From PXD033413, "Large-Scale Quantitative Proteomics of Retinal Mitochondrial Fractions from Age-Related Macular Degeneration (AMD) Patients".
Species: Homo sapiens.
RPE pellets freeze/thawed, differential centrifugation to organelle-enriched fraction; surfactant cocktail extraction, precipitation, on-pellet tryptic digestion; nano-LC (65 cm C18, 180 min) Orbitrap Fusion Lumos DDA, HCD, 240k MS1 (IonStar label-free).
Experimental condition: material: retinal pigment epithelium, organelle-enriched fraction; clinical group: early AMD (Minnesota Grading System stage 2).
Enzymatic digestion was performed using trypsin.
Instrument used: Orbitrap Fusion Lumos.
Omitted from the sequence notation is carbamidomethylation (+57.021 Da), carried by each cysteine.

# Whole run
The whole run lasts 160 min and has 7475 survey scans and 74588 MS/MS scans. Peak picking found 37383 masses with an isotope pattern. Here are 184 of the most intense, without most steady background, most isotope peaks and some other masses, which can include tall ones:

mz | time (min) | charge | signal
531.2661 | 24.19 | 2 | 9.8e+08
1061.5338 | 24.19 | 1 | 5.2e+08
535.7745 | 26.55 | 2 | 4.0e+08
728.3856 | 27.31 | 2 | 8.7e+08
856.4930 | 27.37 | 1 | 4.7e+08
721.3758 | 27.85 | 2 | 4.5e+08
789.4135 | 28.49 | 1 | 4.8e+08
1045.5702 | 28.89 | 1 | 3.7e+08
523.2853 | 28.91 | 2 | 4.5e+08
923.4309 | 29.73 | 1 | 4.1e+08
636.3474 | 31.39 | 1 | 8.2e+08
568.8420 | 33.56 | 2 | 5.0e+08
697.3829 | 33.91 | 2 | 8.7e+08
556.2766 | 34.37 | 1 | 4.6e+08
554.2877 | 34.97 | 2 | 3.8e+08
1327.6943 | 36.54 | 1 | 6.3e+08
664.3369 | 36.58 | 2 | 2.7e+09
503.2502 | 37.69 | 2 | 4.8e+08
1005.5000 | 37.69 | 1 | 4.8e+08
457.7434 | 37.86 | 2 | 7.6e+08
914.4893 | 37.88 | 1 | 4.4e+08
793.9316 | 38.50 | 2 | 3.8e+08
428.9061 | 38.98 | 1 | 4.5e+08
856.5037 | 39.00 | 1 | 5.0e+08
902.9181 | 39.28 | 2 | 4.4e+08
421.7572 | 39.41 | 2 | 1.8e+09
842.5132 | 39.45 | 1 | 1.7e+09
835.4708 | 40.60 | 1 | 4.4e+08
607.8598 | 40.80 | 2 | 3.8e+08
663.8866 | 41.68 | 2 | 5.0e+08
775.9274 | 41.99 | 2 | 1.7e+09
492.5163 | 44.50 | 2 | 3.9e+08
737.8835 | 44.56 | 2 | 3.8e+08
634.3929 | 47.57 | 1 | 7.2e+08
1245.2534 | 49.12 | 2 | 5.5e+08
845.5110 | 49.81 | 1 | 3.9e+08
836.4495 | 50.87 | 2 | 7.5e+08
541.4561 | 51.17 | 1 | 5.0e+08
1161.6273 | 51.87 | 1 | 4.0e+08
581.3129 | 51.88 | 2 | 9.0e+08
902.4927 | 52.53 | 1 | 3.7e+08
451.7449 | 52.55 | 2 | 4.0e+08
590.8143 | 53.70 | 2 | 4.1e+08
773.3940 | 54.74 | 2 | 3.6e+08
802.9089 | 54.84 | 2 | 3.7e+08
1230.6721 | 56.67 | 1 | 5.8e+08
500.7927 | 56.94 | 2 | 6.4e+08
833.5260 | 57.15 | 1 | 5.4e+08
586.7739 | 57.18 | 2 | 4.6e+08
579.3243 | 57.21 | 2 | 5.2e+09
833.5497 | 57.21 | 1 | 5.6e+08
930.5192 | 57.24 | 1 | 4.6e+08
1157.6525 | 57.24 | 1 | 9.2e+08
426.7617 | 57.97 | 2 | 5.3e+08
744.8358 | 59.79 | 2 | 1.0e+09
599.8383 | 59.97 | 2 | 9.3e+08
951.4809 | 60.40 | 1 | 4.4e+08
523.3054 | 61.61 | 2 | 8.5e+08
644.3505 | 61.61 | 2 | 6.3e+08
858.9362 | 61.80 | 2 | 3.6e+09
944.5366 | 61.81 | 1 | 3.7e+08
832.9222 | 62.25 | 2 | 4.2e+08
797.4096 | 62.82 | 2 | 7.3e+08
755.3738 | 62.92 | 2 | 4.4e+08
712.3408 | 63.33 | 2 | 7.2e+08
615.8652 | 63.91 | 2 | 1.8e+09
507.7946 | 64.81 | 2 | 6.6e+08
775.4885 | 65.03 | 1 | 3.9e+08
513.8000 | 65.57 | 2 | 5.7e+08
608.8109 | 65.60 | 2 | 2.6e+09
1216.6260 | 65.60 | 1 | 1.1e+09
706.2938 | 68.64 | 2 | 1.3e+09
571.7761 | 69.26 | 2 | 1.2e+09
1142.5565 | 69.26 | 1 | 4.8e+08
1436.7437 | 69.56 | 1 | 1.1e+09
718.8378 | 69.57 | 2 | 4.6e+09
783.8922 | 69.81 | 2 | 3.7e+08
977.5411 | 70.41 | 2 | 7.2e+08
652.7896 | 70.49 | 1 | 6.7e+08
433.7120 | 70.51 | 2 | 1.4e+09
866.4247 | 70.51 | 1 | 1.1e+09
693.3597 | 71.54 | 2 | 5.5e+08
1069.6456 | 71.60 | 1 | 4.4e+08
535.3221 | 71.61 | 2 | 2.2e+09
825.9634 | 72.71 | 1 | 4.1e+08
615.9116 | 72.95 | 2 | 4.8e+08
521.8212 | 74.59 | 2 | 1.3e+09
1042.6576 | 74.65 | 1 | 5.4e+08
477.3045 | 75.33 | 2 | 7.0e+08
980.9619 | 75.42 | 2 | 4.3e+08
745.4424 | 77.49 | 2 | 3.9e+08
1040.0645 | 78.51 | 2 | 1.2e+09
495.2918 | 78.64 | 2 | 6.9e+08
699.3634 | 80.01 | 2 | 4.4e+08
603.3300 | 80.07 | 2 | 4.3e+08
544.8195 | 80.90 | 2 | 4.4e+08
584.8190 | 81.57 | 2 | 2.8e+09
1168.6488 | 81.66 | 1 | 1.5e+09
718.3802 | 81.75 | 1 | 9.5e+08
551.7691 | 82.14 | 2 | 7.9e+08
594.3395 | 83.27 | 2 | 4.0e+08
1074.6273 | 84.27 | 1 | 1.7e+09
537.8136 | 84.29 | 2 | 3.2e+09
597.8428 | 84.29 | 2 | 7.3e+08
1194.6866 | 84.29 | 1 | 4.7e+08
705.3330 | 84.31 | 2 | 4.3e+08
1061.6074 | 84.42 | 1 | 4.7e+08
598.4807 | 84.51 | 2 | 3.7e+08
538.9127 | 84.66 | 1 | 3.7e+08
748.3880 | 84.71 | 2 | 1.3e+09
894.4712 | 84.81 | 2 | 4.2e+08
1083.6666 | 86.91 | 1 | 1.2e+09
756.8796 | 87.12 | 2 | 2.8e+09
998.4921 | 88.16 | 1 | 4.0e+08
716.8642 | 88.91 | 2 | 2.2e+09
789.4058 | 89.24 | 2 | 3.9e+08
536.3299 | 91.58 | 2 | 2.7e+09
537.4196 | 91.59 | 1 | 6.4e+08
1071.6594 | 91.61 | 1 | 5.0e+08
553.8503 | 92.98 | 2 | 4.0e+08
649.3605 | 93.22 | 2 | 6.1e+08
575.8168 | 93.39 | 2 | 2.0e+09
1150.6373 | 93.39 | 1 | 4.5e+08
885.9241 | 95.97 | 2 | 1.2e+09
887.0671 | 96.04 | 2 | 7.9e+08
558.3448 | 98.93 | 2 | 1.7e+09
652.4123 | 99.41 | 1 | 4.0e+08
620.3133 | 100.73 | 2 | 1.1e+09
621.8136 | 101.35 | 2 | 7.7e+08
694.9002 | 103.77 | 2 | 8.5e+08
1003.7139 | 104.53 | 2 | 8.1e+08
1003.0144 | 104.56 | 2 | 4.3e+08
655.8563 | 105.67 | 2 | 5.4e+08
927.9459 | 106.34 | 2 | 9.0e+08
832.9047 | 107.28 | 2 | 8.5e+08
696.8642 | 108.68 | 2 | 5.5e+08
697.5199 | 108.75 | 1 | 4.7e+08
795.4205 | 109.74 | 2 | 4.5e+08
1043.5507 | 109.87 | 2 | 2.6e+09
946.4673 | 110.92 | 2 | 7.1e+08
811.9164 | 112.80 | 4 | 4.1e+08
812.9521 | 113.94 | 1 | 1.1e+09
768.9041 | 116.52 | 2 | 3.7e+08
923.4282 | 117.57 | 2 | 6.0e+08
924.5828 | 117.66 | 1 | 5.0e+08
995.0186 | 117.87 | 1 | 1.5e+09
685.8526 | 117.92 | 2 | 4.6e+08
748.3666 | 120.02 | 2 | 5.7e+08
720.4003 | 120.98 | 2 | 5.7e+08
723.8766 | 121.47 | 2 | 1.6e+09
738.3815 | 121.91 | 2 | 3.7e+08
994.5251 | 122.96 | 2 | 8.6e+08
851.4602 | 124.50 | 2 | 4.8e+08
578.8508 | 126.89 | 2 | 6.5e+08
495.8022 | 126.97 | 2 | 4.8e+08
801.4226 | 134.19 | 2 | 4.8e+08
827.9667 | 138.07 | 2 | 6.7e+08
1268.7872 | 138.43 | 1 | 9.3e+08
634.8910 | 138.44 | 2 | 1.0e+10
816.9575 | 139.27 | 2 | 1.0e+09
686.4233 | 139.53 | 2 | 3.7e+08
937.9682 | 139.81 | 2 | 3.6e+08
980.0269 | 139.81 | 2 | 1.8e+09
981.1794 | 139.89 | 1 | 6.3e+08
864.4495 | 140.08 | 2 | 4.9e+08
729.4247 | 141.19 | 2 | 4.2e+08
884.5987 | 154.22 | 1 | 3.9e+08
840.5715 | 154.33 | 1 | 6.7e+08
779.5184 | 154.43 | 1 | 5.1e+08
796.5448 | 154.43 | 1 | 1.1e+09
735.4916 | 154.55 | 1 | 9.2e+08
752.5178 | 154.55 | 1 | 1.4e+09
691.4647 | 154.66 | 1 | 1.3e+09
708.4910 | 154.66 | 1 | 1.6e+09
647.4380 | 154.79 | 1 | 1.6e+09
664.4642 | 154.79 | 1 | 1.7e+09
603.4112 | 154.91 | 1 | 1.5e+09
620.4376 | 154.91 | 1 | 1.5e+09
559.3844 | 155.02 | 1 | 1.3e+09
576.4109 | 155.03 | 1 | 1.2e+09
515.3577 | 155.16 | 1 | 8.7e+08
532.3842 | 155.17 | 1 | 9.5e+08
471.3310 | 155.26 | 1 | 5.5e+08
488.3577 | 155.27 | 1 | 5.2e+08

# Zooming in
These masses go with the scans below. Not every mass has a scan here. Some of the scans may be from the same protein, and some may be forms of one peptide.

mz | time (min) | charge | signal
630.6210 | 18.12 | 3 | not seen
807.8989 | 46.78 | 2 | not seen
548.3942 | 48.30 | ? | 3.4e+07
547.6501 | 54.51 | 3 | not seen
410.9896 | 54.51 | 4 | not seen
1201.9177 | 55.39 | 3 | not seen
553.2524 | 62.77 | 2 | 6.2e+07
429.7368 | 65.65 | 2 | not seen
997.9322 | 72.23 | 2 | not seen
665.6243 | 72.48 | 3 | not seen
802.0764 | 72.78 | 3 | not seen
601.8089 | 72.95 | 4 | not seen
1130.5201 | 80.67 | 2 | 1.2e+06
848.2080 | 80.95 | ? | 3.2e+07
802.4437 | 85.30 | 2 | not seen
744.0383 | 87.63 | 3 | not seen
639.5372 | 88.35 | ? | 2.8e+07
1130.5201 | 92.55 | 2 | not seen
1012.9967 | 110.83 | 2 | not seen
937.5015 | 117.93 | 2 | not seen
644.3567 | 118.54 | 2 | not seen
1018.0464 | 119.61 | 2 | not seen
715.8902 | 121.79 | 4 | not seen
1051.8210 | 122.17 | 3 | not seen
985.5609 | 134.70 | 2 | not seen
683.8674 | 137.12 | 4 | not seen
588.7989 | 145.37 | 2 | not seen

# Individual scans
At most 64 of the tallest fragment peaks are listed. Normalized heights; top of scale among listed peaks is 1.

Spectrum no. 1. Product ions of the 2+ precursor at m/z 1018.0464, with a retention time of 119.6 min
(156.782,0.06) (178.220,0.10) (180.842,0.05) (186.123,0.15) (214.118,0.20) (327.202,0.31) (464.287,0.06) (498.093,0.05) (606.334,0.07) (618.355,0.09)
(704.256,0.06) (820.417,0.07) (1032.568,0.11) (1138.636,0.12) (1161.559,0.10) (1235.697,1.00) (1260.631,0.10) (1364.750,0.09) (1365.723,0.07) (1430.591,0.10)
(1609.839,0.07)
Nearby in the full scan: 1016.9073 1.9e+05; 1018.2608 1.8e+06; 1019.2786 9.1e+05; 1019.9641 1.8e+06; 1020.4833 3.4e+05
Top hit: NVIVNMEPPPQTVAELVGK, very likely, 90%
From: Tyrosine-protein phosphatase non-receptor type 13 (PTPN13, Q12923)
Annotated peaks:
ion	m/z
y_11	1138.636
y_12	1235.697
y_12++	618.355
y_13	1364.750
y_15	1609.839
b_2	214.118
b_3	327.202
a_2	186.123

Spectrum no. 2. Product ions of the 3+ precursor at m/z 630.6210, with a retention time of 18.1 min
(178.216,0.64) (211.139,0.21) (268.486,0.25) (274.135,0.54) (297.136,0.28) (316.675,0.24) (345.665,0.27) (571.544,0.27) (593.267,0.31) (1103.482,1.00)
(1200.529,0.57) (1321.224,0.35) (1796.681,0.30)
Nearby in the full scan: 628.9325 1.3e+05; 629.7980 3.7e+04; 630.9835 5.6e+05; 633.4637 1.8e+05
Top hit: ERFAWALAMAGEDFEF, toss-up, 60%
From: DNA topoisomerase I, mitochondrial (TOP1MT, Q969P6), if the peptide is right
Annotated peaks:
ion	m/z
y_11	1200.529
b_5++	345.665

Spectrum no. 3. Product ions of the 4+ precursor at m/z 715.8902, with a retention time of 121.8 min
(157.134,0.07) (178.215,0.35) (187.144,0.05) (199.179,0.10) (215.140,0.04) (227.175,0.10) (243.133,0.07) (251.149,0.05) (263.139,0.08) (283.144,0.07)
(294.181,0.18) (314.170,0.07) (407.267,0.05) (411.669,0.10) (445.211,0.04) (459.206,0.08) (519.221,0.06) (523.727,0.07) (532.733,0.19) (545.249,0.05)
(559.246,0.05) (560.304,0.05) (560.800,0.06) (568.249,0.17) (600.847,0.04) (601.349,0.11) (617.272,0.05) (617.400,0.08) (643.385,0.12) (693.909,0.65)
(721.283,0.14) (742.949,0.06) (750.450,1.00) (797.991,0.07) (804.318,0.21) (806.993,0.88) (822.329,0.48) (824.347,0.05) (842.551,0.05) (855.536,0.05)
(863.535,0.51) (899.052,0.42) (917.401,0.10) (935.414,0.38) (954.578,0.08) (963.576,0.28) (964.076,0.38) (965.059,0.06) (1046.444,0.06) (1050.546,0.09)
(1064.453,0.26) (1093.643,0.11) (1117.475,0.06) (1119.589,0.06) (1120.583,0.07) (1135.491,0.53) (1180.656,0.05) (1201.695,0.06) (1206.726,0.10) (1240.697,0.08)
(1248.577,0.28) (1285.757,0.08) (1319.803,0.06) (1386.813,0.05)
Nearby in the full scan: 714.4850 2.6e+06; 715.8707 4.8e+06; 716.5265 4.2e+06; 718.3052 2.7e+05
Top hit: KTCESDTLEALLLTASERPKPLLFK, near certain, 99%
From: UDP-glucose:glycoprotein glucosyltransferase 1 (UGGT1, Q9NYU2)
Annotated peaks:
ion	m/z
y_2	294.181
y_3	407.267
y_5	617.400
y_7	842.551
y_11	1285.757
y_11++	643.385
y_12	1386.813
y_12++	693.909
y_13++	750.450
y_14++	806.993
y_15++	863.535
y_16++	899.052
y_17++	963.576
b_4	519.221
b_6	721.283
b_7	822.329
b_7++	411.669
b_8	935.414
b_9	1064.453
b_9++	532.733
b_10	1135.491
b_10++	568.249
b_11	1248.577
y_14-H2O++	797.991
y_17-H2O++	954.578
b_7-H2O	804.318
b_8-H2O	917.401
b_8-H2O++	459.206
b_9-H2O	1046.444
b_9-H2O++	523.727
b_10-H2O	1117.475
b_10-H2O++	559.246
internal TL-CO	187.144
internal LL-CO	199.179
internal TL	215.140
internal LL	227.175
internal LE	243.133
internal LEA	314.170
y_17++ M+1	964.076

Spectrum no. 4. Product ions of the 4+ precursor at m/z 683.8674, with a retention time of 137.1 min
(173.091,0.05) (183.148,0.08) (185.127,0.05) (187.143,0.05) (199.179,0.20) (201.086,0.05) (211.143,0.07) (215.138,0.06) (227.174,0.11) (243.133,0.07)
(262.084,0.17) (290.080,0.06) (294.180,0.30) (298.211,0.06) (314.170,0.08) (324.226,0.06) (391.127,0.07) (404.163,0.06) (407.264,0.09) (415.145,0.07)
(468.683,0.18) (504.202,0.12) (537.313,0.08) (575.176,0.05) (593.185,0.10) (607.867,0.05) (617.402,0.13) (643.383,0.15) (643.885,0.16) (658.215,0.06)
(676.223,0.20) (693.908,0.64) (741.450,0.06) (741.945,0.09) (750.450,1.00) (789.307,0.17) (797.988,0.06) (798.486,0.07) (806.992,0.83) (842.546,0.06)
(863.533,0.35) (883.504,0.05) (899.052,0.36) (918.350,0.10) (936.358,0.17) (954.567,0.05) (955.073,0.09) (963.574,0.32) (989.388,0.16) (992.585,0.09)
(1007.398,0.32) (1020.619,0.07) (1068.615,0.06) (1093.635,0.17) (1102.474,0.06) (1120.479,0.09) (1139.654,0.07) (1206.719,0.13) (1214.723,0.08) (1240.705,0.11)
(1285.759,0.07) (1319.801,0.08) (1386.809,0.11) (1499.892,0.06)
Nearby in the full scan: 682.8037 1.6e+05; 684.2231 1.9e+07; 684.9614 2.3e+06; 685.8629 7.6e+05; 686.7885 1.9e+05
Against scan 3, the neutral mass is about 128.09 Da lighter. Shared peaks include scan 3's y_11++, y_12, y_12++, y_13++, y_14++, y_15++, y_16++ and y_17++. Shifted by that mass: that scan's b_4 to 391.127 (b_3 here), b_6 to 593.185 (b_5 here), b_9 to 936.358 (b_8 here), b_10 to 1007.398 (b_9 here), b_11 to 1120.479 (b_10 here).
Top hit: TCESDTLEALLLTASERPKPLLFK, near certain, 99%
From: UDP-glucose:glycoprotein glucosyltransferase 1 (UGGT1, Q9NYU2)
Annotated peaks:
ion	m/z
y_2	294.180
y_3	407.264
y_5	617.402
y_7	842.546
y_10	1214.723
y_10++	607.867
y_11	1285.759
y_11++	643.383
y_12	1386.809
y_12++	693.908
y_13	1499.892
y_13++	750.450
y_14++	806.992
y_15++	863.533
y_16++	899.052
y_17++	963.574
b_2	262.084
b_3	391.127
b_5	593.185
b_8	936.358
b_9	1007.398
b_10	1120.479
y_13-H2O++	741.450
y_14-H2O++	797.988
y_17-H2O++	954.567
b_5-H2O	575.176
b_6-H2O	676.223
b_7-H2O	789.307
b_8-H2O	918.350
b_9-H2O	989.388
b_10-H2O	1102.474
internal TA	173.091
internal PL-CO	183.148
internal AL	185.127
internal TL-CO	187.143
internal LL-CO	199.179
internal EA	201.086
internal PL	211.143
internal TL	215.138
internal LL	227.174
internal LE	243.133
internal CE	290.080
internal ALL	298.211
internal LEA	314.170
internal PLL	324.226
y_11++ M+1	643.885
y_14-H2O++ M+1	798.486
y_17-H2O++ M+1	955.073

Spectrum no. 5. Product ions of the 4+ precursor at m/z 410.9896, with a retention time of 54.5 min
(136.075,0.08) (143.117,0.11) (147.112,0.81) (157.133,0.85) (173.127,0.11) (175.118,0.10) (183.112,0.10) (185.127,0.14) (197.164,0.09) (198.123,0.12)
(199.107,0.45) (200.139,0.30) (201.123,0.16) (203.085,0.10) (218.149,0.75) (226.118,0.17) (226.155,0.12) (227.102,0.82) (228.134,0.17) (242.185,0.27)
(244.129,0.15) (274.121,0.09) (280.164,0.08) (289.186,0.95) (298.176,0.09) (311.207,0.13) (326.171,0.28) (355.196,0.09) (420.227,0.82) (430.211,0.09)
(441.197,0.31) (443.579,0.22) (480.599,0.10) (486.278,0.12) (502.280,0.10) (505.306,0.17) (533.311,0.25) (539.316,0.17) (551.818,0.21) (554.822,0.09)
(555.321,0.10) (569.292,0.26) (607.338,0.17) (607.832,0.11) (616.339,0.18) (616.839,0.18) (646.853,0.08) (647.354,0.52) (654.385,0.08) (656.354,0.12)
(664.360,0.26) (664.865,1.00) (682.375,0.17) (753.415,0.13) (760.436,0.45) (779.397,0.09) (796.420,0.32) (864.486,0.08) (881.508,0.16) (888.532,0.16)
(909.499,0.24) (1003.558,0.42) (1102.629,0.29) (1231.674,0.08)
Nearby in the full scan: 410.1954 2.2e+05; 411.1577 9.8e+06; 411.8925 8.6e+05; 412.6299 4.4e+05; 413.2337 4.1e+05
Top hit: ALKPEVDKLNIMAAK, near certain, 99%
From: Catenin alpha-1 (CTNNA1, P35221)
Annotated peaks:
ion	m/z
y_1	147.112
y_2	218.149
y_3	289.186
y_4	420.227
y_5	533.311
y_6	647.354
y_7	760.436
y_8	888.532
y_9	1003.558
y_9++	502.280
y_10	1102.629
y_10++	551.818
y_11	1231.674
y_11++	616.339
y_12++	664.865
y_12+++	443.579
y_13+++	486.278
b_2	185.127
b_5	539.316
b_7	753.415
b_8	881.508
b_10++	554.822
y_2-H2O	200.139
y_2-NH3	201.123
y_11-H2O++	607.338
y_12-NH3++	656.354
b_8-NH3	864.486
a_2	157.133
internal PE-CO	199.107
internal MA	203.085
internal KP	226.155
internal PE	227.102
internal LN	228.134
internal LK	242.185
internal DK	244.129
internal MAA	274.121
internal PEV	326.171
internal KPE	355.196
internal NIMA	430.211
internal PEVD	441.197
internal PEVDK	569.292
internal PEVDKL	682.375
b_10++ M+1	555.321
y_11++ M+1	616.839

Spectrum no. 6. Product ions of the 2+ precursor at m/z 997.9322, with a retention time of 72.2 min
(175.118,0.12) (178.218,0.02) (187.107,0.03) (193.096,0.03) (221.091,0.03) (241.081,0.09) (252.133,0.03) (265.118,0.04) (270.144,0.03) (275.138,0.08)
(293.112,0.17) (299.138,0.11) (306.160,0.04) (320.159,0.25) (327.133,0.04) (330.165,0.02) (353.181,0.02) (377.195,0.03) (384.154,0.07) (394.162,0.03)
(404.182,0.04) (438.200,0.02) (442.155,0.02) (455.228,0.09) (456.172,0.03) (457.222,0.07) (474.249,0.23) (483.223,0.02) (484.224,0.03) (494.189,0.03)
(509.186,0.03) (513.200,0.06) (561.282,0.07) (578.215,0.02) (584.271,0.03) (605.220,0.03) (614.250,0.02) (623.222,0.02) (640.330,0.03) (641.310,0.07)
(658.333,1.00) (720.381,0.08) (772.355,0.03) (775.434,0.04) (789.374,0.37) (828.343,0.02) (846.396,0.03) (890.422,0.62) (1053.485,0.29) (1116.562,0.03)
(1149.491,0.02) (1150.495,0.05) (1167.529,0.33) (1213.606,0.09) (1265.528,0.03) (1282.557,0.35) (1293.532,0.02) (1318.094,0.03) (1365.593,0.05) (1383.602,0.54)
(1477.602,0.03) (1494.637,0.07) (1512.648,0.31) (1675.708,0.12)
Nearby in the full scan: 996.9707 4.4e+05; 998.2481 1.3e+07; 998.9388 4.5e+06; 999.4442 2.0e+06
Top hit: VGYYETDNYTMPSPAMR, near certain, 99%
From: Fatty-acid amide hydrolase 1 (FAAH, O00519)
Annotated peaks:
ion	m/z
y_1	175.118
y_2	306.160
y_3	377.195
y_4	474.249
y_5	561.282
y_6	658.333
y_7	789.374
y_8	890.422
y_9	1053.485
y_10	1167.529
y_10++	584.271
y_11	1282.557
y_12	1383.602
y_13	1512.648
y_14	1675.708
b_3	320.159
b_4	483.223
b_7	828.343
y_4-NH3	457.222
y_6-H2O	640.330
y_6-NH3	641.310
y_7-NH3	772.355
y_10-NH3	1150.495
y_11-NH3	1265.528
y_12-H2O	1365.593
y_13-H2O	1494.637
a_4	455.228
internal GY-CO	193.096
internal GY	221.091
internal YT	265.118
internal YE	293.112
internal YY-CO	299.138
internal YY	327.133
internal PSPA	353.181
internal GYY	384.154
internal YET	394.162
internal PSPAM	484.224
internal TDNY	494.189
internal YETD	509.186
internal GYYE	513.200

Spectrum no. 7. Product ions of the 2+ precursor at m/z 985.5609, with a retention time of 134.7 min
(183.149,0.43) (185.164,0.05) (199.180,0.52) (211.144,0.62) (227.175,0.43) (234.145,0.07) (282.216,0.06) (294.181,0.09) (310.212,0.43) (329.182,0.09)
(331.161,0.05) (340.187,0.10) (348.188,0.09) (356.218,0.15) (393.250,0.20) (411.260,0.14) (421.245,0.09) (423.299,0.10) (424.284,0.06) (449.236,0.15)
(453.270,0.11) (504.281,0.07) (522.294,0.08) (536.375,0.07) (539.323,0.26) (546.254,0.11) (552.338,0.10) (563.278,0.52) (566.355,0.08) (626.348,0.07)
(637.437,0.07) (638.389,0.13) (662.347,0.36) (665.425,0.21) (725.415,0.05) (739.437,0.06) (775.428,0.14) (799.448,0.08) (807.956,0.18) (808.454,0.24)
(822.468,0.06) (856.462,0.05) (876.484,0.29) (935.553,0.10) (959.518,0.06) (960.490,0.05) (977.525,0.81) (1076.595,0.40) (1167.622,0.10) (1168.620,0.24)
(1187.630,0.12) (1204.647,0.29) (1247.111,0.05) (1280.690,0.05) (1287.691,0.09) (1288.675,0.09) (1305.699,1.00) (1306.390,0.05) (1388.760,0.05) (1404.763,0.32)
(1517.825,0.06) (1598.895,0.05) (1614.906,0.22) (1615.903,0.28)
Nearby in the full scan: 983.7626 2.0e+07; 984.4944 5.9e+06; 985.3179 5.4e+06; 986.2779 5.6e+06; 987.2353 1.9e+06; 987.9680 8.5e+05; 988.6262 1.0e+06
Top hit: LLEPLVTQVTTLVNTNSK, very likely, 90% / LLEPLVTQVTTLVNTSNK, long shot, 5%
From: Catenin alpha-1 (CTNNA1, P35221)
Annotated peaks for the leading candidate:
ion	m/z
y_2	234.145
y_3	348.188
y_4	449.236
y_5	563.278
y_6	662.347
y_7	775.428
y_8	876.484
y_9	977.525
y_10	1076.595
y_11	1204.647
y_12	1305.699
y_13	1404.763
y_15	1614.906
y_15++	807.956
b_2	227.175
b_3	356.218
b_4	453.270
b_5	566.355
b_6	665.425
y_3-NH3	331.161
y_5-NH3	546.254
y_9-H2O	959.518
y_11-NH3	1187.630
y_12-H2O	1287.691
y_12-NH3	1288.675
y_15-NH3++	799.448
a_2	199.180
internal PL-CO	183.149
internal PL	211.144
internal PLV	310.212
internal VTQ	329.182
internal LEP	340.187
internal PLVT	411.260
internal PLVTQV	638.389
y_15++ M+1	808.454
y_15 M+1	1615.903

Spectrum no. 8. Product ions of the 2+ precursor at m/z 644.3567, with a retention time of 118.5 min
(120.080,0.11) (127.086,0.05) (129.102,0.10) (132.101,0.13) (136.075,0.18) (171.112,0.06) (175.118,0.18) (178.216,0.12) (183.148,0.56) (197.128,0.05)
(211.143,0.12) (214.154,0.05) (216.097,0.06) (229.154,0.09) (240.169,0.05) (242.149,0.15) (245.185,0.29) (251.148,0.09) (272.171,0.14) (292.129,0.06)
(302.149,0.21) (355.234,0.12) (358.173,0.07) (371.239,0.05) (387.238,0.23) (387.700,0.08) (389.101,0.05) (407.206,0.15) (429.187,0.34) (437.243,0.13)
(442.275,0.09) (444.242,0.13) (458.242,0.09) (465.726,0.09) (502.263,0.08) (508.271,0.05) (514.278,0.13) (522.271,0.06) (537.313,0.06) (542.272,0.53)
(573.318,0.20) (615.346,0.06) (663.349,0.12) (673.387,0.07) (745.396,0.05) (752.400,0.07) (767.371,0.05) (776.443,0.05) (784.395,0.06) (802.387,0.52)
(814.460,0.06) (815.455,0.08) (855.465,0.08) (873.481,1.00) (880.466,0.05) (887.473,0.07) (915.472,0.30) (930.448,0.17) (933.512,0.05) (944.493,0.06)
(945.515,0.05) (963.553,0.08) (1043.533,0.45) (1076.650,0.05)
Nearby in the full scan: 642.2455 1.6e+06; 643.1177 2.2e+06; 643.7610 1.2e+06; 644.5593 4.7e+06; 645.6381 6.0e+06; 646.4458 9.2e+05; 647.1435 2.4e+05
Top hit: YQHLPYIQIL, near certain, 99%
From: Inositol polyphosphate 5-phosphatase K (INPP5K, Q9BT40)
Annotated peaks:
ion	m/z
y_1	132.101
y_2	245.185
b_2	292.129
b_3	429.187
b_4	542.272
b_6	802.387
b_7	915.472
b_7++	458.242
b_8	1043.533
b_8++	522.271
y_3-H2O	355.234
a_4	514.278
a_7	887.473
internal PYIQ	502.263
internal PYIQI	615.346
Imm-Y	136.075

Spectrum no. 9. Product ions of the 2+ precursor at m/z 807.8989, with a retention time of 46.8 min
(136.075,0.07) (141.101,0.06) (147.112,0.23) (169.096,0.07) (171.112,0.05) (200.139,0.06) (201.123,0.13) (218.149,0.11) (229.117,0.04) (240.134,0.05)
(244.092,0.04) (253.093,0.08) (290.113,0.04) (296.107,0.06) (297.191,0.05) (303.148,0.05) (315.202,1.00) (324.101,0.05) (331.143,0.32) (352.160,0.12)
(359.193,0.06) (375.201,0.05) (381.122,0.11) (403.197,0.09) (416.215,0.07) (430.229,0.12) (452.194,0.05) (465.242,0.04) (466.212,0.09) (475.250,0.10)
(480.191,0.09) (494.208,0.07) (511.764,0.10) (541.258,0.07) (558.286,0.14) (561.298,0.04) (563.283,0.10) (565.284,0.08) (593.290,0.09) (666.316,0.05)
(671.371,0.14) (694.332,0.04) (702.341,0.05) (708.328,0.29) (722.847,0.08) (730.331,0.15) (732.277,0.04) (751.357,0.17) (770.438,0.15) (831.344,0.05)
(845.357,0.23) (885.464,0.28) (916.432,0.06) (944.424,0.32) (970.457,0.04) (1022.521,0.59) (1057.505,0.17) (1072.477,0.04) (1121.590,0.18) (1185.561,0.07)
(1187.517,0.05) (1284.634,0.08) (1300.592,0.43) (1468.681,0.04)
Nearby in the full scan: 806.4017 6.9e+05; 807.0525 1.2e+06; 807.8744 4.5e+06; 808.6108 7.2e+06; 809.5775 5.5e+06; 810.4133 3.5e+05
Top hit: IGCYVHDVIQDPAK, near certain, 99%
From: Tyrosine-protein phosphatase non-receptor type 13 (PTPN13, Q12923)
Annotated peaks:
ion	m/z
y_1	147.112
y_2	218.149
y_3	315.202
y_4	430.229
y_5	558.286
y_6	671.371
y_7	770.438
y_8	885.464
y_9	1022.521
y_9++	511.764
y_10	1121.590
y_10++	561.298
y_12++	722.847
y_13++	751.357
b_2	171.112
b_3	331.143
b_4	494.208
b_6	730.331
b_7	845.357
b_8	944.424
b_9	1057.505
b_10	1185.561
b_10++	593.290
b_11	1300.592
b_13	1468.681
y_2-H2O	200.139
y_2-NH3	201.123
y_3-H2O	297.191
y_5-NH3	541.258
a_3	303.148
a_4	466.212
a_6	702.341
a_8	916.432
internal PA-CO	141.101
internal PA	169.096
internal QD	244.092
internal HD	253.093
internal CY-CO	296.107
internal CY	324.101
internal VHD	352.160
internal GCY	381.122
internal HDVI	465.242
internal GCYV	480.191
Imm-Y	136.075

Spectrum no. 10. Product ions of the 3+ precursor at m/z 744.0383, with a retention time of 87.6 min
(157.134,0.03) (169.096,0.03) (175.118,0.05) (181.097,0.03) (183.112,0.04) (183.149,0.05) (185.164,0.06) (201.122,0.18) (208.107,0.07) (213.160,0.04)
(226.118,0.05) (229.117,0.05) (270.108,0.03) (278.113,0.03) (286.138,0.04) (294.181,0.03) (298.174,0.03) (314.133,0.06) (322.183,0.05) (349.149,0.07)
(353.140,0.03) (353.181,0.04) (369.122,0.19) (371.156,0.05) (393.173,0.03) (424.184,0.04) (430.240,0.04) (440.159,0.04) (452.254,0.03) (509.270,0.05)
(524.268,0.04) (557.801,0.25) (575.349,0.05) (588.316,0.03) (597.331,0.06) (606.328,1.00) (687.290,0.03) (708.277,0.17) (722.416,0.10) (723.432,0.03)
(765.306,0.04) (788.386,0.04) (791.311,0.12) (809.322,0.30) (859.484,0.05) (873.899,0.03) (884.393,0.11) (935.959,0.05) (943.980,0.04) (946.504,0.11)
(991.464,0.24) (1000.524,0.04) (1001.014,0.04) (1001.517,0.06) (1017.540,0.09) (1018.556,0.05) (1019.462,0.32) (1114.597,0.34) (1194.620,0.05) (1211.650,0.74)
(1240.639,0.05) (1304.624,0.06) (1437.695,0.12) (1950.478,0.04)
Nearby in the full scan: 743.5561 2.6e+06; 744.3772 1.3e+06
Top hit: QPCAGPDT[Dehydrated]PIPPASHFSLSLR, toss-up, 45% / QPCAGPD[Dehydrated]TPIPPASHFSLSLR, toss-up, 40%
From: Inositol polyphosphate 5-phosphatase K (INPP5K, Q9BT40)
Annotated peaks for the leading candidate:
ion	m/z
y_1	175.118
y_5	575.349
y_6	722.416
y_7++	430.240
y_8	946.504
y_9	1017.540
y_10	1114.597
y_10++	557.801
y_11	1211.650
y_11++	606.328
b_2	226.118
b_8	809.322
b_10	1019.462
y_9-NH3	1000.524
y_11-NH3	1194.620
b_2-H2O	208.107
b_3-NH3	369.122
b_4-NH3	440.159
b_7-H2O	708.277
b_8-H2O	791.311
a_10	991.464
internal PA	169.096
internal T[Dehydrated]P	181.097
internal SL-H2O	183.112
internal SL	201.122
internal GPD	270.108
internal T[Dehydrated]PI	294.181
internal PPAS	353.181
internal PDT[Dehydrated]P	393.173

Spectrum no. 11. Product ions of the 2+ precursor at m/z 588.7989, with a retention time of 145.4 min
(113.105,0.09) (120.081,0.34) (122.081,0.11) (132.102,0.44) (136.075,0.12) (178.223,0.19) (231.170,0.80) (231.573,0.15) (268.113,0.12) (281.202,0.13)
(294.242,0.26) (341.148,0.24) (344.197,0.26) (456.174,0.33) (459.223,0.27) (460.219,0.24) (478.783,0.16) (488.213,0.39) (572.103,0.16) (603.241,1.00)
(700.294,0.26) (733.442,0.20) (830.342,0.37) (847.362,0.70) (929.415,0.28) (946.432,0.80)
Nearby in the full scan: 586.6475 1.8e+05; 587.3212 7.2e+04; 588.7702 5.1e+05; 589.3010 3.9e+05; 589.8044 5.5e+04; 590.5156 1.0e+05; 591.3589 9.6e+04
Top hit: DPENFPFVVL, near certain, 99%
From: Ras-related protein Rab-7a (RAB7A, P51149)
Annotated peaks:
ion	m/z
y_1	132.102
y_2	231.170
b_4	456.174
b_5	603.241
b_6	700.294
b_7	847.362
b_8	946.432
b_7-NH3	830.342
b_8-NH3	929.415
internal PEN	341.148
internal PFV	344.197
internal PENF	488.213
Imm-F	120.081

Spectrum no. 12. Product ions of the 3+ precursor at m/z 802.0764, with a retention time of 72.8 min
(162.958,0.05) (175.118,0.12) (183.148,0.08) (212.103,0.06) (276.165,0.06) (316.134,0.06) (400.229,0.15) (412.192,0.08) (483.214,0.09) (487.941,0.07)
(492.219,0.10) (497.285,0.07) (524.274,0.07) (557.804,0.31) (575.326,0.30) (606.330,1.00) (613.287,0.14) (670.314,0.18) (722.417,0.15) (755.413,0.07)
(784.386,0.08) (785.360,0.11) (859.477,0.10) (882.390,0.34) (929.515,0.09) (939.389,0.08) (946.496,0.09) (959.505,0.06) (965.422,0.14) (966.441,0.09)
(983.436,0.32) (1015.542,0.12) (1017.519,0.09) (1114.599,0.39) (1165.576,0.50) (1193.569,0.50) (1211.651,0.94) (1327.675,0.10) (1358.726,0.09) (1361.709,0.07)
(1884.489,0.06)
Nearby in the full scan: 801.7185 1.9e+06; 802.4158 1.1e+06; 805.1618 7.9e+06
Top hit: RQPCAGPDTPIPPASHFSLSLR, very likely, 90%
From: Inositol polyphosphate 5-phosphatase K (INPP5K, Q9BT40)
Annotated peaks:
ion	m/z
y_1	175.118
y_6	722.417
y_7	859.477
y_10	1114.599
y_10++	557.804
y_11	1211.651
y_11++	606.330
b_5	613.287
b_6	670.314
b_8	882.390
b_9	983.436
b_9++	492.219
b_11	1193.569
b_9-H2O	965.422
b_9-H2O++	483.214
a_11	1165.576
internal PDTPI	524.274

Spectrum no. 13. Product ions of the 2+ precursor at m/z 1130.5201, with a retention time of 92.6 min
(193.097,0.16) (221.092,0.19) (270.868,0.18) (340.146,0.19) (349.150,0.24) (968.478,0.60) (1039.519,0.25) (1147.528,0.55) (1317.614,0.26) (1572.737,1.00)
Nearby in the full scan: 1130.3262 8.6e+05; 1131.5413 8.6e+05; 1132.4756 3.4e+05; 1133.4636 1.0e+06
Top hit: SAMDSPVPASMFAPEPSSPGAAR, toss-up, 60%
From: GTP-binding protein 1 (GTPBP1, O00178), if the peptide is right
Annotated peaks:
ion	m/z
y_10	968.478
y_11	1039.519
y_13	1317.614
y_16	1572.737

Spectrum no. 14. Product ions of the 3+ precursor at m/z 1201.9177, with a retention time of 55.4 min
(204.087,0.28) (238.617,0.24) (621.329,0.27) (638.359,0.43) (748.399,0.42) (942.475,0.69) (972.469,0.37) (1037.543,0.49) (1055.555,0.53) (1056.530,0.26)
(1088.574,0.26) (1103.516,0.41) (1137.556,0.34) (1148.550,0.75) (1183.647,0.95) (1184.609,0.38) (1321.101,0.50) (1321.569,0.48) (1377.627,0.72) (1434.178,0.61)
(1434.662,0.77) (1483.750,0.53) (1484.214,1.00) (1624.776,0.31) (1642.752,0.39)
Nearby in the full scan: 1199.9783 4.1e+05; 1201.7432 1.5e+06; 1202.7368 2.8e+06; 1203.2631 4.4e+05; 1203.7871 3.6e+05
Top hit: KNNPAIVIIGNNGQIHYDHQNDGASQALASCQR, toss-up, 60%
From: Protein ERGIC-53 (LMAN1, P49257), if the peptide is right
Annotated peaks:
ion	m/z
y_11	1148.550
y_13	1377.627
y_15	1642.752
y_24++	1321.101
y_26++	1434.178
b_6	638.359
b_6-NH3	621.329
b_28-NH3++	1483.750

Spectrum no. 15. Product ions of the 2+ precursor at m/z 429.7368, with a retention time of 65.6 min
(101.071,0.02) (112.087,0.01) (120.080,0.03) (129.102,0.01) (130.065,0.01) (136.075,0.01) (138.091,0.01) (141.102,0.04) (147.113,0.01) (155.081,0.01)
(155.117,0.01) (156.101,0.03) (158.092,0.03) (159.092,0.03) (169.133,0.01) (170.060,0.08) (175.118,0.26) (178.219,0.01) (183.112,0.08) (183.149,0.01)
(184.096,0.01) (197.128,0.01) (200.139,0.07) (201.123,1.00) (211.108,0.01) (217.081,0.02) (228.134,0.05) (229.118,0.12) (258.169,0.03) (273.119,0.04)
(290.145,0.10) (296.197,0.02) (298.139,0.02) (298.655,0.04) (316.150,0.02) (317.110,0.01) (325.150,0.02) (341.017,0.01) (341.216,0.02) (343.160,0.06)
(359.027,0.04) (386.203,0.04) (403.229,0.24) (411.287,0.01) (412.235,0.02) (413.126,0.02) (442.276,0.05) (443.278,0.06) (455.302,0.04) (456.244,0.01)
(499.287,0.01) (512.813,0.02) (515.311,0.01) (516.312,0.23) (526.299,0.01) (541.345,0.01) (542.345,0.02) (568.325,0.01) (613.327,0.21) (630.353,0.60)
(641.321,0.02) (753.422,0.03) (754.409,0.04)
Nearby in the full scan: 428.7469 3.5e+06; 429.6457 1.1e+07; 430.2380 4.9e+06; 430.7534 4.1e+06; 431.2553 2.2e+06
Top hit: DLNLLDR, near certain, 99%
From: Lanosterol 14-alpha demethylase (CYP51A1, Q16850)
Annotated peaks:
ion	m/z
y_1	175.118
y_2	290.145
y_3	403.229
y_4	516.312
y_5	630.353
b_2	229.118
b_3	343.160
b_4	456.244
y_1-NH3	158.092
y_2-NH3	273.119
y_3-NH3	386.203
y_4-NH3	499.287
y_5-NH3	613.327
b_2-H2O	211.108
b_3-H2O	325.150
a_2	201.123
internal LN-CO	200.139
internal LN	228.134
internal LNL	341.216
Imm-R-NH3	112.087

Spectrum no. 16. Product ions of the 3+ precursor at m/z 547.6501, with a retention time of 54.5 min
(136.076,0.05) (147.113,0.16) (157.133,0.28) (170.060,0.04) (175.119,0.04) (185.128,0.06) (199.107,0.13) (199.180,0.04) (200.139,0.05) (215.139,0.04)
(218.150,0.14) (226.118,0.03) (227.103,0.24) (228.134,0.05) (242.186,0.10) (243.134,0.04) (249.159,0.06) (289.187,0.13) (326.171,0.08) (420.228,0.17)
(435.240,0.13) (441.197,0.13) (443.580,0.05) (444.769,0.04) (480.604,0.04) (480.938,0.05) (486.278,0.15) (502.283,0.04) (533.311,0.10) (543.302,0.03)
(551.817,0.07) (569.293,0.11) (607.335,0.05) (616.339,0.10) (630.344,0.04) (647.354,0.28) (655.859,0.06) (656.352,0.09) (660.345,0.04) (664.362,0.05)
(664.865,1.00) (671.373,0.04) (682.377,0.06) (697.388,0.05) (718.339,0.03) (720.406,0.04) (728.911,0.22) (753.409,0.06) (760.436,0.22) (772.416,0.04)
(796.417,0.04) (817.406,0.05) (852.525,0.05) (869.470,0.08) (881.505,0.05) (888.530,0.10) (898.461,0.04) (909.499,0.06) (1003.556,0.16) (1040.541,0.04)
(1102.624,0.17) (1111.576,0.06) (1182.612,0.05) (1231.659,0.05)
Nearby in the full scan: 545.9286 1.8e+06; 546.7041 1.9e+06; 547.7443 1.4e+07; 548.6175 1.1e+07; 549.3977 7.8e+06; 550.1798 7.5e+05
The same neutral mass as scan 5, at another charge and at about the same time. Shared peaks include scan 5's y_9++, y_10, y_10++, y_11, y_11++, y_12++, y_12+++ and y_13+++.
Top hit: ALKPEVDKLNIMAAK, near certain, 99%
From: Catenin alpha-1 (CTNNA1, P35221)
Annotated peaks:
ion	m/z
y_1	147.113
y_2	218.150
y_3	289.187
y_4	420.228
y_5	533.311
y_6	647.354
y_7	760.436
y_8	888.530
y_8++	444.769
y_9	1003.556
y_9++	502.283
y_10	1102.624
y_10++	551.817
y_11	1231.659
y_11++	616.339
y_12++	664.865
y_12+++	443.580
y_13++	728.911
y_13+++	486.278
b_2	185.128
b_7	753.409
b_8	881.505
y_2-H2O	200.139
y_10-NH3++	543.302
y_11-H2O++	607.335
y_12-H2O++	655.859
y_12-NH3++	656.352
a_2	157.133
internal PE-CO	199.107
internal PE	227.103
internal LN	228.134
internal LK	242.186
internal PEV	326.171
internal PEVD	441.197
internal PEVDK	569.293
internal PEVDKL	682.377

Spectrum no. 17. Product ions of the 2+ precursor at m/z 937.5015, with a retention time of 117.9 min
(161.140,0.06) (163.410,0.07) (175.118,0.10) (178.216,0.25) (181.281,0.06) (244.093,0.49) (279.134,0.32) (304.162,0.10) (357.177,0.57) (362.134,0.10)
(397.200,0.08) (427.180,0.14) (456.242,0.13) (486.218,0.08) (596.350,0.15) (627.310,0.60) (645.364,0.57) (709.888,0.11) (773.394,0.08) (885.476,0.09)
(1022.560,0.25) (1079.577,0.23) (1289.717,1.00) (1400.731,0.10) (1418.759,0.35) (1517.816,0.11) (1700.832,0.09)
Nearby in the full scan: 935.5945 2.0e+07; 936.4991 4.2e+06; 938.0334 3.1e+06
Top hit: DQLVEPLGPGLKPPEER, near certain, 99%
From: Trifunctional enzyme subunit alpha, mitochondrial (HADHA, P40939)
Annotated peaks:
ion	m/z
y_1	175.118
y_2	304.162
y_5	627.310
y_9	1022.560
y_10	1079.577
y_12	1289.717
y_12++	645.364
y_13	1418.759
y_13++	709.888
y_14	1517.816
b_2	244.093
b_3	357.177
b_4	456.242
y_13-H2O	1400.731

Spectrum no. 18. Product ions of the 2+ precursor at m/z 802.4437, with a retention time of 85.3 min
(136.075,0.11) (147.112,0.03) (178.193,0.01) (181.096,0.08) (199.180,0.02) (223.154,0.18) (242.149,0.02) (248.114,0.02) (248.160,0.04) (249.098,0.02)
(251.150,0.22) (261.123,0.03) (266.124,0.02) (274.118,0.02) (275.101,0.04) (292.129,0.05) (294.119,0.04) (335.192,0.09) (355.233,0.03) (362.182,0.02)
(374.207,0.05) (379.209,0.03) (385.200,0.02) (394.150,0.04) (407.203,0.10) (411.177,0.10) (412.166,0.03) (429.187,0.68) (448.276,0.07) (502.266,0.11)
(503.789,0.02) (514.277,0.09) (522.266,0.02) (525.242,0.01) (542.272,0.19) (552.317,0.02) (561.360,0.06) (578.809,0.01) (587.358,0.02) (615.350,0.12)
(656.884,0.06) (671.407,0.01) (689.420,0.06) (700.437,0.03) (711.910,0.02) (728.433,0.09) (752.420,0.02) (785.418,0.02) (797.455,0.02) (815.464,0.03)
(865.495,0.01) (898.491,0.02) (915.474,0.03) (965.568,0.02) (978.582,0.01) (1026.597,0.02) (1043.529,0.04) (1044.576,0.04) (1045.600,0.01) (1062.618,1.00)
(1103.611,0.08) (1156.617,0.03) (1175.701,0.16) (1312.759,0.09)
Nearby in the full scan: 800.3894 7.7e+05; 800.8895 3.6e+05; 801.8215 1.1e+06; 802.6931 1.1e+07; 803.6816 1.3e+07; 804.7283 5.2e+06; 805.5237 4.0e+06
Compared with scan 8, the neutral mass is about 316.17 Da heavier. The peaks in common include scan 8's b_2, b_3, b_4, b_7, b_8 and b_8++. Shifted by that mass: that scan's y_1 to 448.276 (y_4 here), y_2 to 561.360 (y_5 here).
Top hit: YQHLPYIQILSTK, near certain, 99%
From: Inositol polyphosphate 5-phosphatase K (INPP5K, Q9BT40)
Annotated peaks:
ion	m/z
y_1	147.112
y_2	248.160
y_3	335.192
y_4	448.276
y_5	561.360
y_6	689.420
y_8	965.568
y_9	1062.618
y_10	1175.701
y_11	1312.759
y_11++	656.884
b_2	292.129
b_3	429.187
b_4	542.272
b_7	915.474
b_8	1043.529
b_8++	522.266
b_9	1156.617
b_9++	578.809
y_6-H2O	671.407
y_9-NH3	1045.600
y_12-H2O++	711.910
b_2-H2O	274.118
b_2-NH3	275.101
b_3-H2O	411.177
b_3-NH3	412.166
b_4-NH3	525.242
a_4	514.277
internal HL-CO	223.154
internal IQ	242.149
internal HL	251.150
internal PY	261.123
internal QH	266.124
internal IQI	355.233
internal LPY	374.207
internal QHL	379.209
internal PYIQ	502.266
internal PYIQI	615.350
internal PYIQIL	728.433
Imm-Y	136.075

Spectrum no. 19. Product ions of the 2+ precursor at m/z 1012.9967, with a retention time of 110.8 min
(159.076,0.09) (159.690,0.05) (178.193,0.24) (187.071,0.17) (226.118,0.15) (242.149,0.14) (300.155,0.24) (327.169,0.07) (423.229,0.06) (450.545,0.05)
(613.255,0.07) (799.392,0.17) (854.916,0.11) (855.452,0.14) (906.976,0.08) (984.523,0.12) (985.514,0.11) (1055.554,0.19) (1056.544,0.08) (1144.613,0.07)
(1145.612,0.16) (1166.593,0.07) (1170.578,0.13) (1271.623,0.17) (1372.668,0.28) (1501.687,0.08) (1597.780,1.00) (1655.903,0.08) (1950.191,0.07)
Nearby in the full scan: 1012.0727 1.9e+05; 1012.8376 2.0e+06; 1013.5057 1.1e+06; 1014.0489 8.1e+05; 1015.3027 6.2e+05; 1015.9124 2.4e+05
Top hit: DALQPQTTDAEATIFFTR, near certain, 99%
From: Phosphatidylinositol 4-phosphate 3-kinase C2 domain-containing subunit alpha (PIK3C2A, O00443)
Annotated peaks:
ion	m/z
y_3	423.229
y_8	984.523
y_9	1055.554
y_10	1170.578
y_11	1271.623
y_12	1372.668
y_14	1597.780
y_14++	799.392
b_2	187.071
b_3	300.155
y_15-NH3++	854.916
a_2	159.076
internal QP	226.118
internal LQ	242.149

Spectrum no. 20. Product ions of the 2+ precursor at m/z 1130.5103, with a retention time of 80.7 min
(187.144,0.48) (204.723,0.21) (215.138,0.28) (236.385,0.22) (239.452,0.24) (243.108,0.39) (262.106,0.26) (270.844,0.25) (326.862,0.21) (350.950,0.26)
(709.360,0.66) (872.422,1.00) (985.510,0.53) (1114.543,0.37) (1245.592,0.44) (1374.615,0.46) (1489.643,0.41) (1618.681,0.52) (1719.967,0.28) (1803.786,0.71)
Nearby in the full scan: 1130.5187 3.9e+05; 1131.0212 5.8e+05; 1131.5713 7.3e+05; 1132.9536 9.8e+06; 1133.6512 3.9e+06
Top hit: TINQGQEDEMEIYGYNLSR, near certain, 99%
From: Polyamine-transporting ATPase 13A3 (ATP13A3, Q9H7F0)
Annotated peaks:
ion	m/z
y_6	709.360
y_7	872.422
y_8	985.510
y_9	1114.543
y_10	1245.592
y_11	1374.615
y_12	1489.643
y_13	1618.681
y_15	1803.786
b_2	215.138
a_2	187.144
internal NQ	243.108

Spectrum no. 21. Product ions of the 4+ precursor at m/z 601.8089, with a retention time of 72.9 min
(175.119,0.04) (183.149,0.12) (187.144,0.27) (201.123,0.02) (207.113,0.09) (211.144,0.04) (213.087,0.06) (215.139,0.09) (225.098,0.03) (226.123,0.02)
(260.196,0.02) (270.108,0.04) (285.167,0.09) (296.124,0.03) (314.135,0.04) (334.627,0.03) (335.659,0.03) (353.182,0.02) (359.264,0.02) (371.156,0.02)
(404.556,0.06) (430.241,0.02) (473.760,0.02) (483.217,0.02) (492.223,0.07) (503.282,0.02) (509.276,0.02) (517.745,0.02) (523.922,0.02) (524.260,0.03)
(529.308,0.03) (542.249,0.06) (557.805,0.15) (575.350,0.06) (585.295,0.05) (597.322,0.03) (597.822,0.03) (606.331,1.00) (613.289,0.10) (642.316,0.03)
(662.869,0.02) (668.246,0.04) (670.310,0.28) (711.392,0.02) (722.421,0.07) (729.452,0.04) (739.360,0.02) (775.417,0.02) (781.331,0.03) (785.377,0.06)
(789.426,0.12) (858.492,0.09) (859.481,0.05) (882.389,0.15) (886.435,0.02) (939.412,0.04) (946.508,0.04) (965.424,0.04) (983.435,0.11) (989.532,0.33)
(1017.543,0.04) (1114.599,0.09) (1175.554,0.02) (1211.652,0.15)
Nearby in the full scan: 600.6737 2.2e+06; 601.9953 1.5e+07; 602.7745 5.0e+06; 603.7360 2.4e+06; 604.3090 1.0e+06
Same neutral mass as scan 12, in a different charge state and at about the same time. Shared peaks include that scan's b_9++, y_1, y_6, y_7, y_10, y_10++, y_11 and y_11++.
Top hit: RQPCAGPDTPIPPASHFSLSLR, near certain, 99%
From: Inositol polyphosphate 5-phosphatase K (INPP5K, Q9BT40)
Annotated peaks:
ion	m/z
y_1	175.119
y_5	575.350
y_6	722.421
y_7	859.481
y_7++	430.241
y_8	946.508
y_8++	473.760
y_9	1017.543
y_9++	509.276
y_10	1114.599
y_10++	557.805
y_11	1211.652
y_11++	606.331
y_11+++	404.556
y_12++	662.869
y_13++	711.392
b_2	285.167
b_4	542.249
b_5	613.289
b_6	670.310
b_6++	335.659
b_8	882.389
b_9	983.435
b_9++	492.223
y_11-H2O++	597.322
y_11-NH3++	597.822
b_9-H2O	965.424
b_9-H2O++	483.217
b_11-H2O	1175.554
a_5	585.295
a_6	642.316
internal PI-CO	183.149
internal SL	201.123
internal PI	211.144
internal PD	213.087
internal SH	225.098
internal GPD	270.108
internal PDT-H2O	296.124
internal PDT	314.135
internal PPAS	353.182
internal GPDT	371.156
Apparently also in the isolation window: TIMEEQLVLK/2 at m/z 602.34, with b_2 215.139, y_2 260.196, y_3 359.264, y_6 729.452, y_7 858.492, y_8 989.532

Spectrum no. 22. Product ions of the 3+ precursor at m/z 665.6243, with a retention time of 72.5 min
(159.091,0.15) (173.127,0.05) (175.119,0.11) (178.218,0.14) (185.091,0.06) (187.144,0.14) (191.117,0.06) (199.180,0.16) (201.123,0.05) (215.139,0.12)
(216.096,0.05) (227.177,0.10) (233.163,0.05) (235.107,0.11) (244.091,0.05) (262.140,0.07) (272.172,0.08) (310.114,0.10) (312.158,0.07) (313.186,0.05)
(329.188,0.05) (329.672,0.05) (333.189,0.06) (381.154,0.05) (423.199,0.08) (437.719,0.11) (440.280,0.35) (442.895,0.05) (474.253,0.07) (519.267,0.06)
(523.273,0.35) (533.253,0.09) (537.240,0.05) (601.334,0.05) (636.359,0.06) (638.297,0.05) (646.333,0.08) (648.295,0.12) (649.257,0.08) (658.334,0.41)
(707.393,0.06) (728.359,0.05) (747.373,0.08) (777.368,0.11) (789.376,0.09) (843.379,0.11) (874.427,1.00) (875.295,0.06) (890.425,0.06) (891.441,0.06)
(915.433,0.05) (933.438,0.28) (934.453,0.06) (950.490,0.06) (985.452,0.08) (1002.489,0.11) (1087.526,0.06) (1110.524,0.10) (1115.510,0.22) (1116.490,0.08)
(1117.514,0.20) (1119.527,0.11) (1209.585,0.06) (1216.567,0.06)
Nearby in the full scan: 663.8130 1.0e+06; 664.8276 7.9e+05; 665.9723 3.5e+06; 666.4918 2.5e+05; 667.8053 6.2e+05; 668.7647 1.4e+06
Same neutral mass as scan 6, at another charge and at about the same time. Recurring here: scan 6's y_1, y_4, y_6, y_7 and y_8.
Top hit: VGYYETDNYTMPSPAMR, very likely, 90%
From: Fatty-acid amide hydrolase 1 (FAAH, O00519)
Annotated peaks:
ion	m/z
y_1	175.119
y_4	474.253
y_6	658.334
y_6++	329.672
y_7	789.376
y_8	890.425

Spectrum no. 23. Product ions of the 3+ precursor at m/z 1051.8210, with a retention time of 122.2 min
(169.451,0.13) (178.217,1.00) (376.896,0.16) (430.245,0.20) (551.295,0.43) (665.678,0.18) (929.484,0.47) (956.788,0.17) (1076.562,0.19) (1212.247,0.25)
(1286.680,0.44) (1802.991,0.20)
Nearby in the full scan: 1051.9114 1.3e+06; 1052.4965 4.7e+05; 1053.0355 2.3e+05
Top hit: VHTNVPQSMFSYDCSNPLFGQTVNPWK, toss-up, 60%
From: Fatty-acid amide hydrolase 1 (FAAH, O00519), if the peptide is right
Annotated peaks:
ion	m/z
y_3	430.245
y_8	929.484
y_9	1076.562
y_11	1286.680
b_5	551.295

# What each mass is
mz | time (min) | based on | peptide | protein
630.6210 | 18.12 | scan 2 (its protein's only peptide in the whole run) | ERFAWALAMAGEDFEF (uncertain) | TOP1MT, if the peptide is right (rests on one peptide)
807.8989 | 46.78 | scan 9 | IGCYVHDVIQDPAK | PTPN13
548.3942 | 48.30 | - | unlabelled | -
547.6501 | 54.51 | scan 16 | ALKPEVDKLNIMAAK | CTNNA1
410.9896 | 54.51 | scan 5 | ALKPEVDKLNIMAAK | CTNNA1
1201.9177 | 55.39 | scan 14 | KNNPAIVIIGNNGQIHYDHQNDGASQALASCQR (uncertain) | LMAN1, if the peptide is right
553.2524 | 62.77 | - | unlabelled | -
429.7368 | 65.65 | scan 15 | DLNLLDR | CYP51A1
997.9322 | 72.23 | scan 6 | VGYYETDNYTMPSPAMR | FAAH
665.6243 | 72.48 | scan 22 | VGYYETDNYTMPSPAMR | FAAH
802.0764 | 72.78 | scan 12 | RQPCAGPDTPIPPASHFSLSLR | INPP5K
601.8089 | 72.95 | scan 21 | RQPCAGPDTPIPPASHFSLSLR | INPP5K
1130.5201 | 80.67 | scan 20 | TINQGQEDEMEIYGYNLSR | ATP13A3
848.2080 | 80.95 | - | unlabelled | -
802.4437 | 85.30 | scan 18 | YQHLPYIQILSTK | INPP5K
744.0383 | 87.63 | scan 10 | QPCAGPDT[Dehydrated]PIPPASHFSLSLR (site uncertain) | INPP5K
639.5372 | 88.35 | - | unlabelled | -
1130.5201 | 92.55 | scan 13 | SAMDSPVPASMFAPEPSSPGAAR (uncertain) | GTPBP1, if the peptide is right
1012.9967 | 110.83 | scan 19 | DALQPQTTDAEATIFFTR | PIK3C2A
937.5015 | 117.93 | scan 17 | DQLVEPLGPGLKPPEER | HADHA
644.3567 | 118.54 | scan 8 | YQHLPYIQIL | INPP5K
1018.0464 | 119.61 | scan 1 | NVIVNMEPPPQTVAELVGK | PTPN13
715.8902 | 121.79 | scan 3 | KTCESDTLEALLLTASERPKPLLFK | UGGT1
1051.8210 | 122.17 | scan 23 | VHTNVPQSMFSYDCSNPLFGQTVNPWK (uncertain) | FAAH, if the peptide is right
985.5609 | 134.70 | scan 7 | LLEPLVTQVTTLVNTNSK | CTNNA1
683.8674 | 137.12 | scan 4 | TCESDTLEALLLTASERPKPLLFK | UGGT1
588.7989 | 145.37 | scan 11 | DPENFPFVVL | RAB7A

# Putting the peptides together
- Scans 1 and 9: 2 peptides of Tyrosine-protein phosphatase non-receptor type 13 (PTPN13, Q12923). These scans cover residues 984-1002 and 1810-1823 of its 2485 residues.
- Scans 3 and 4: 2 peptides of UDP-glucose:glycoprotein glucosyltransferase 1 (UGGT1, Q9NYU2). These scans cover residues 157-181 of its 1555 residues.
- Scans 5, 7 and 16: 2 peptides of Catenin alpha-1 (CTNNA1, P35221). These scans cover residues 28-45 and 179-193 of its 906 residues.
- Scans 8, 10, 12, 18 and 21: 4 peptides of Inositol polyphosphate 5-phosphatase K (INPP5K, Q9BT40). These scans cover residues 104-116 and 277-298 of its 448 residues.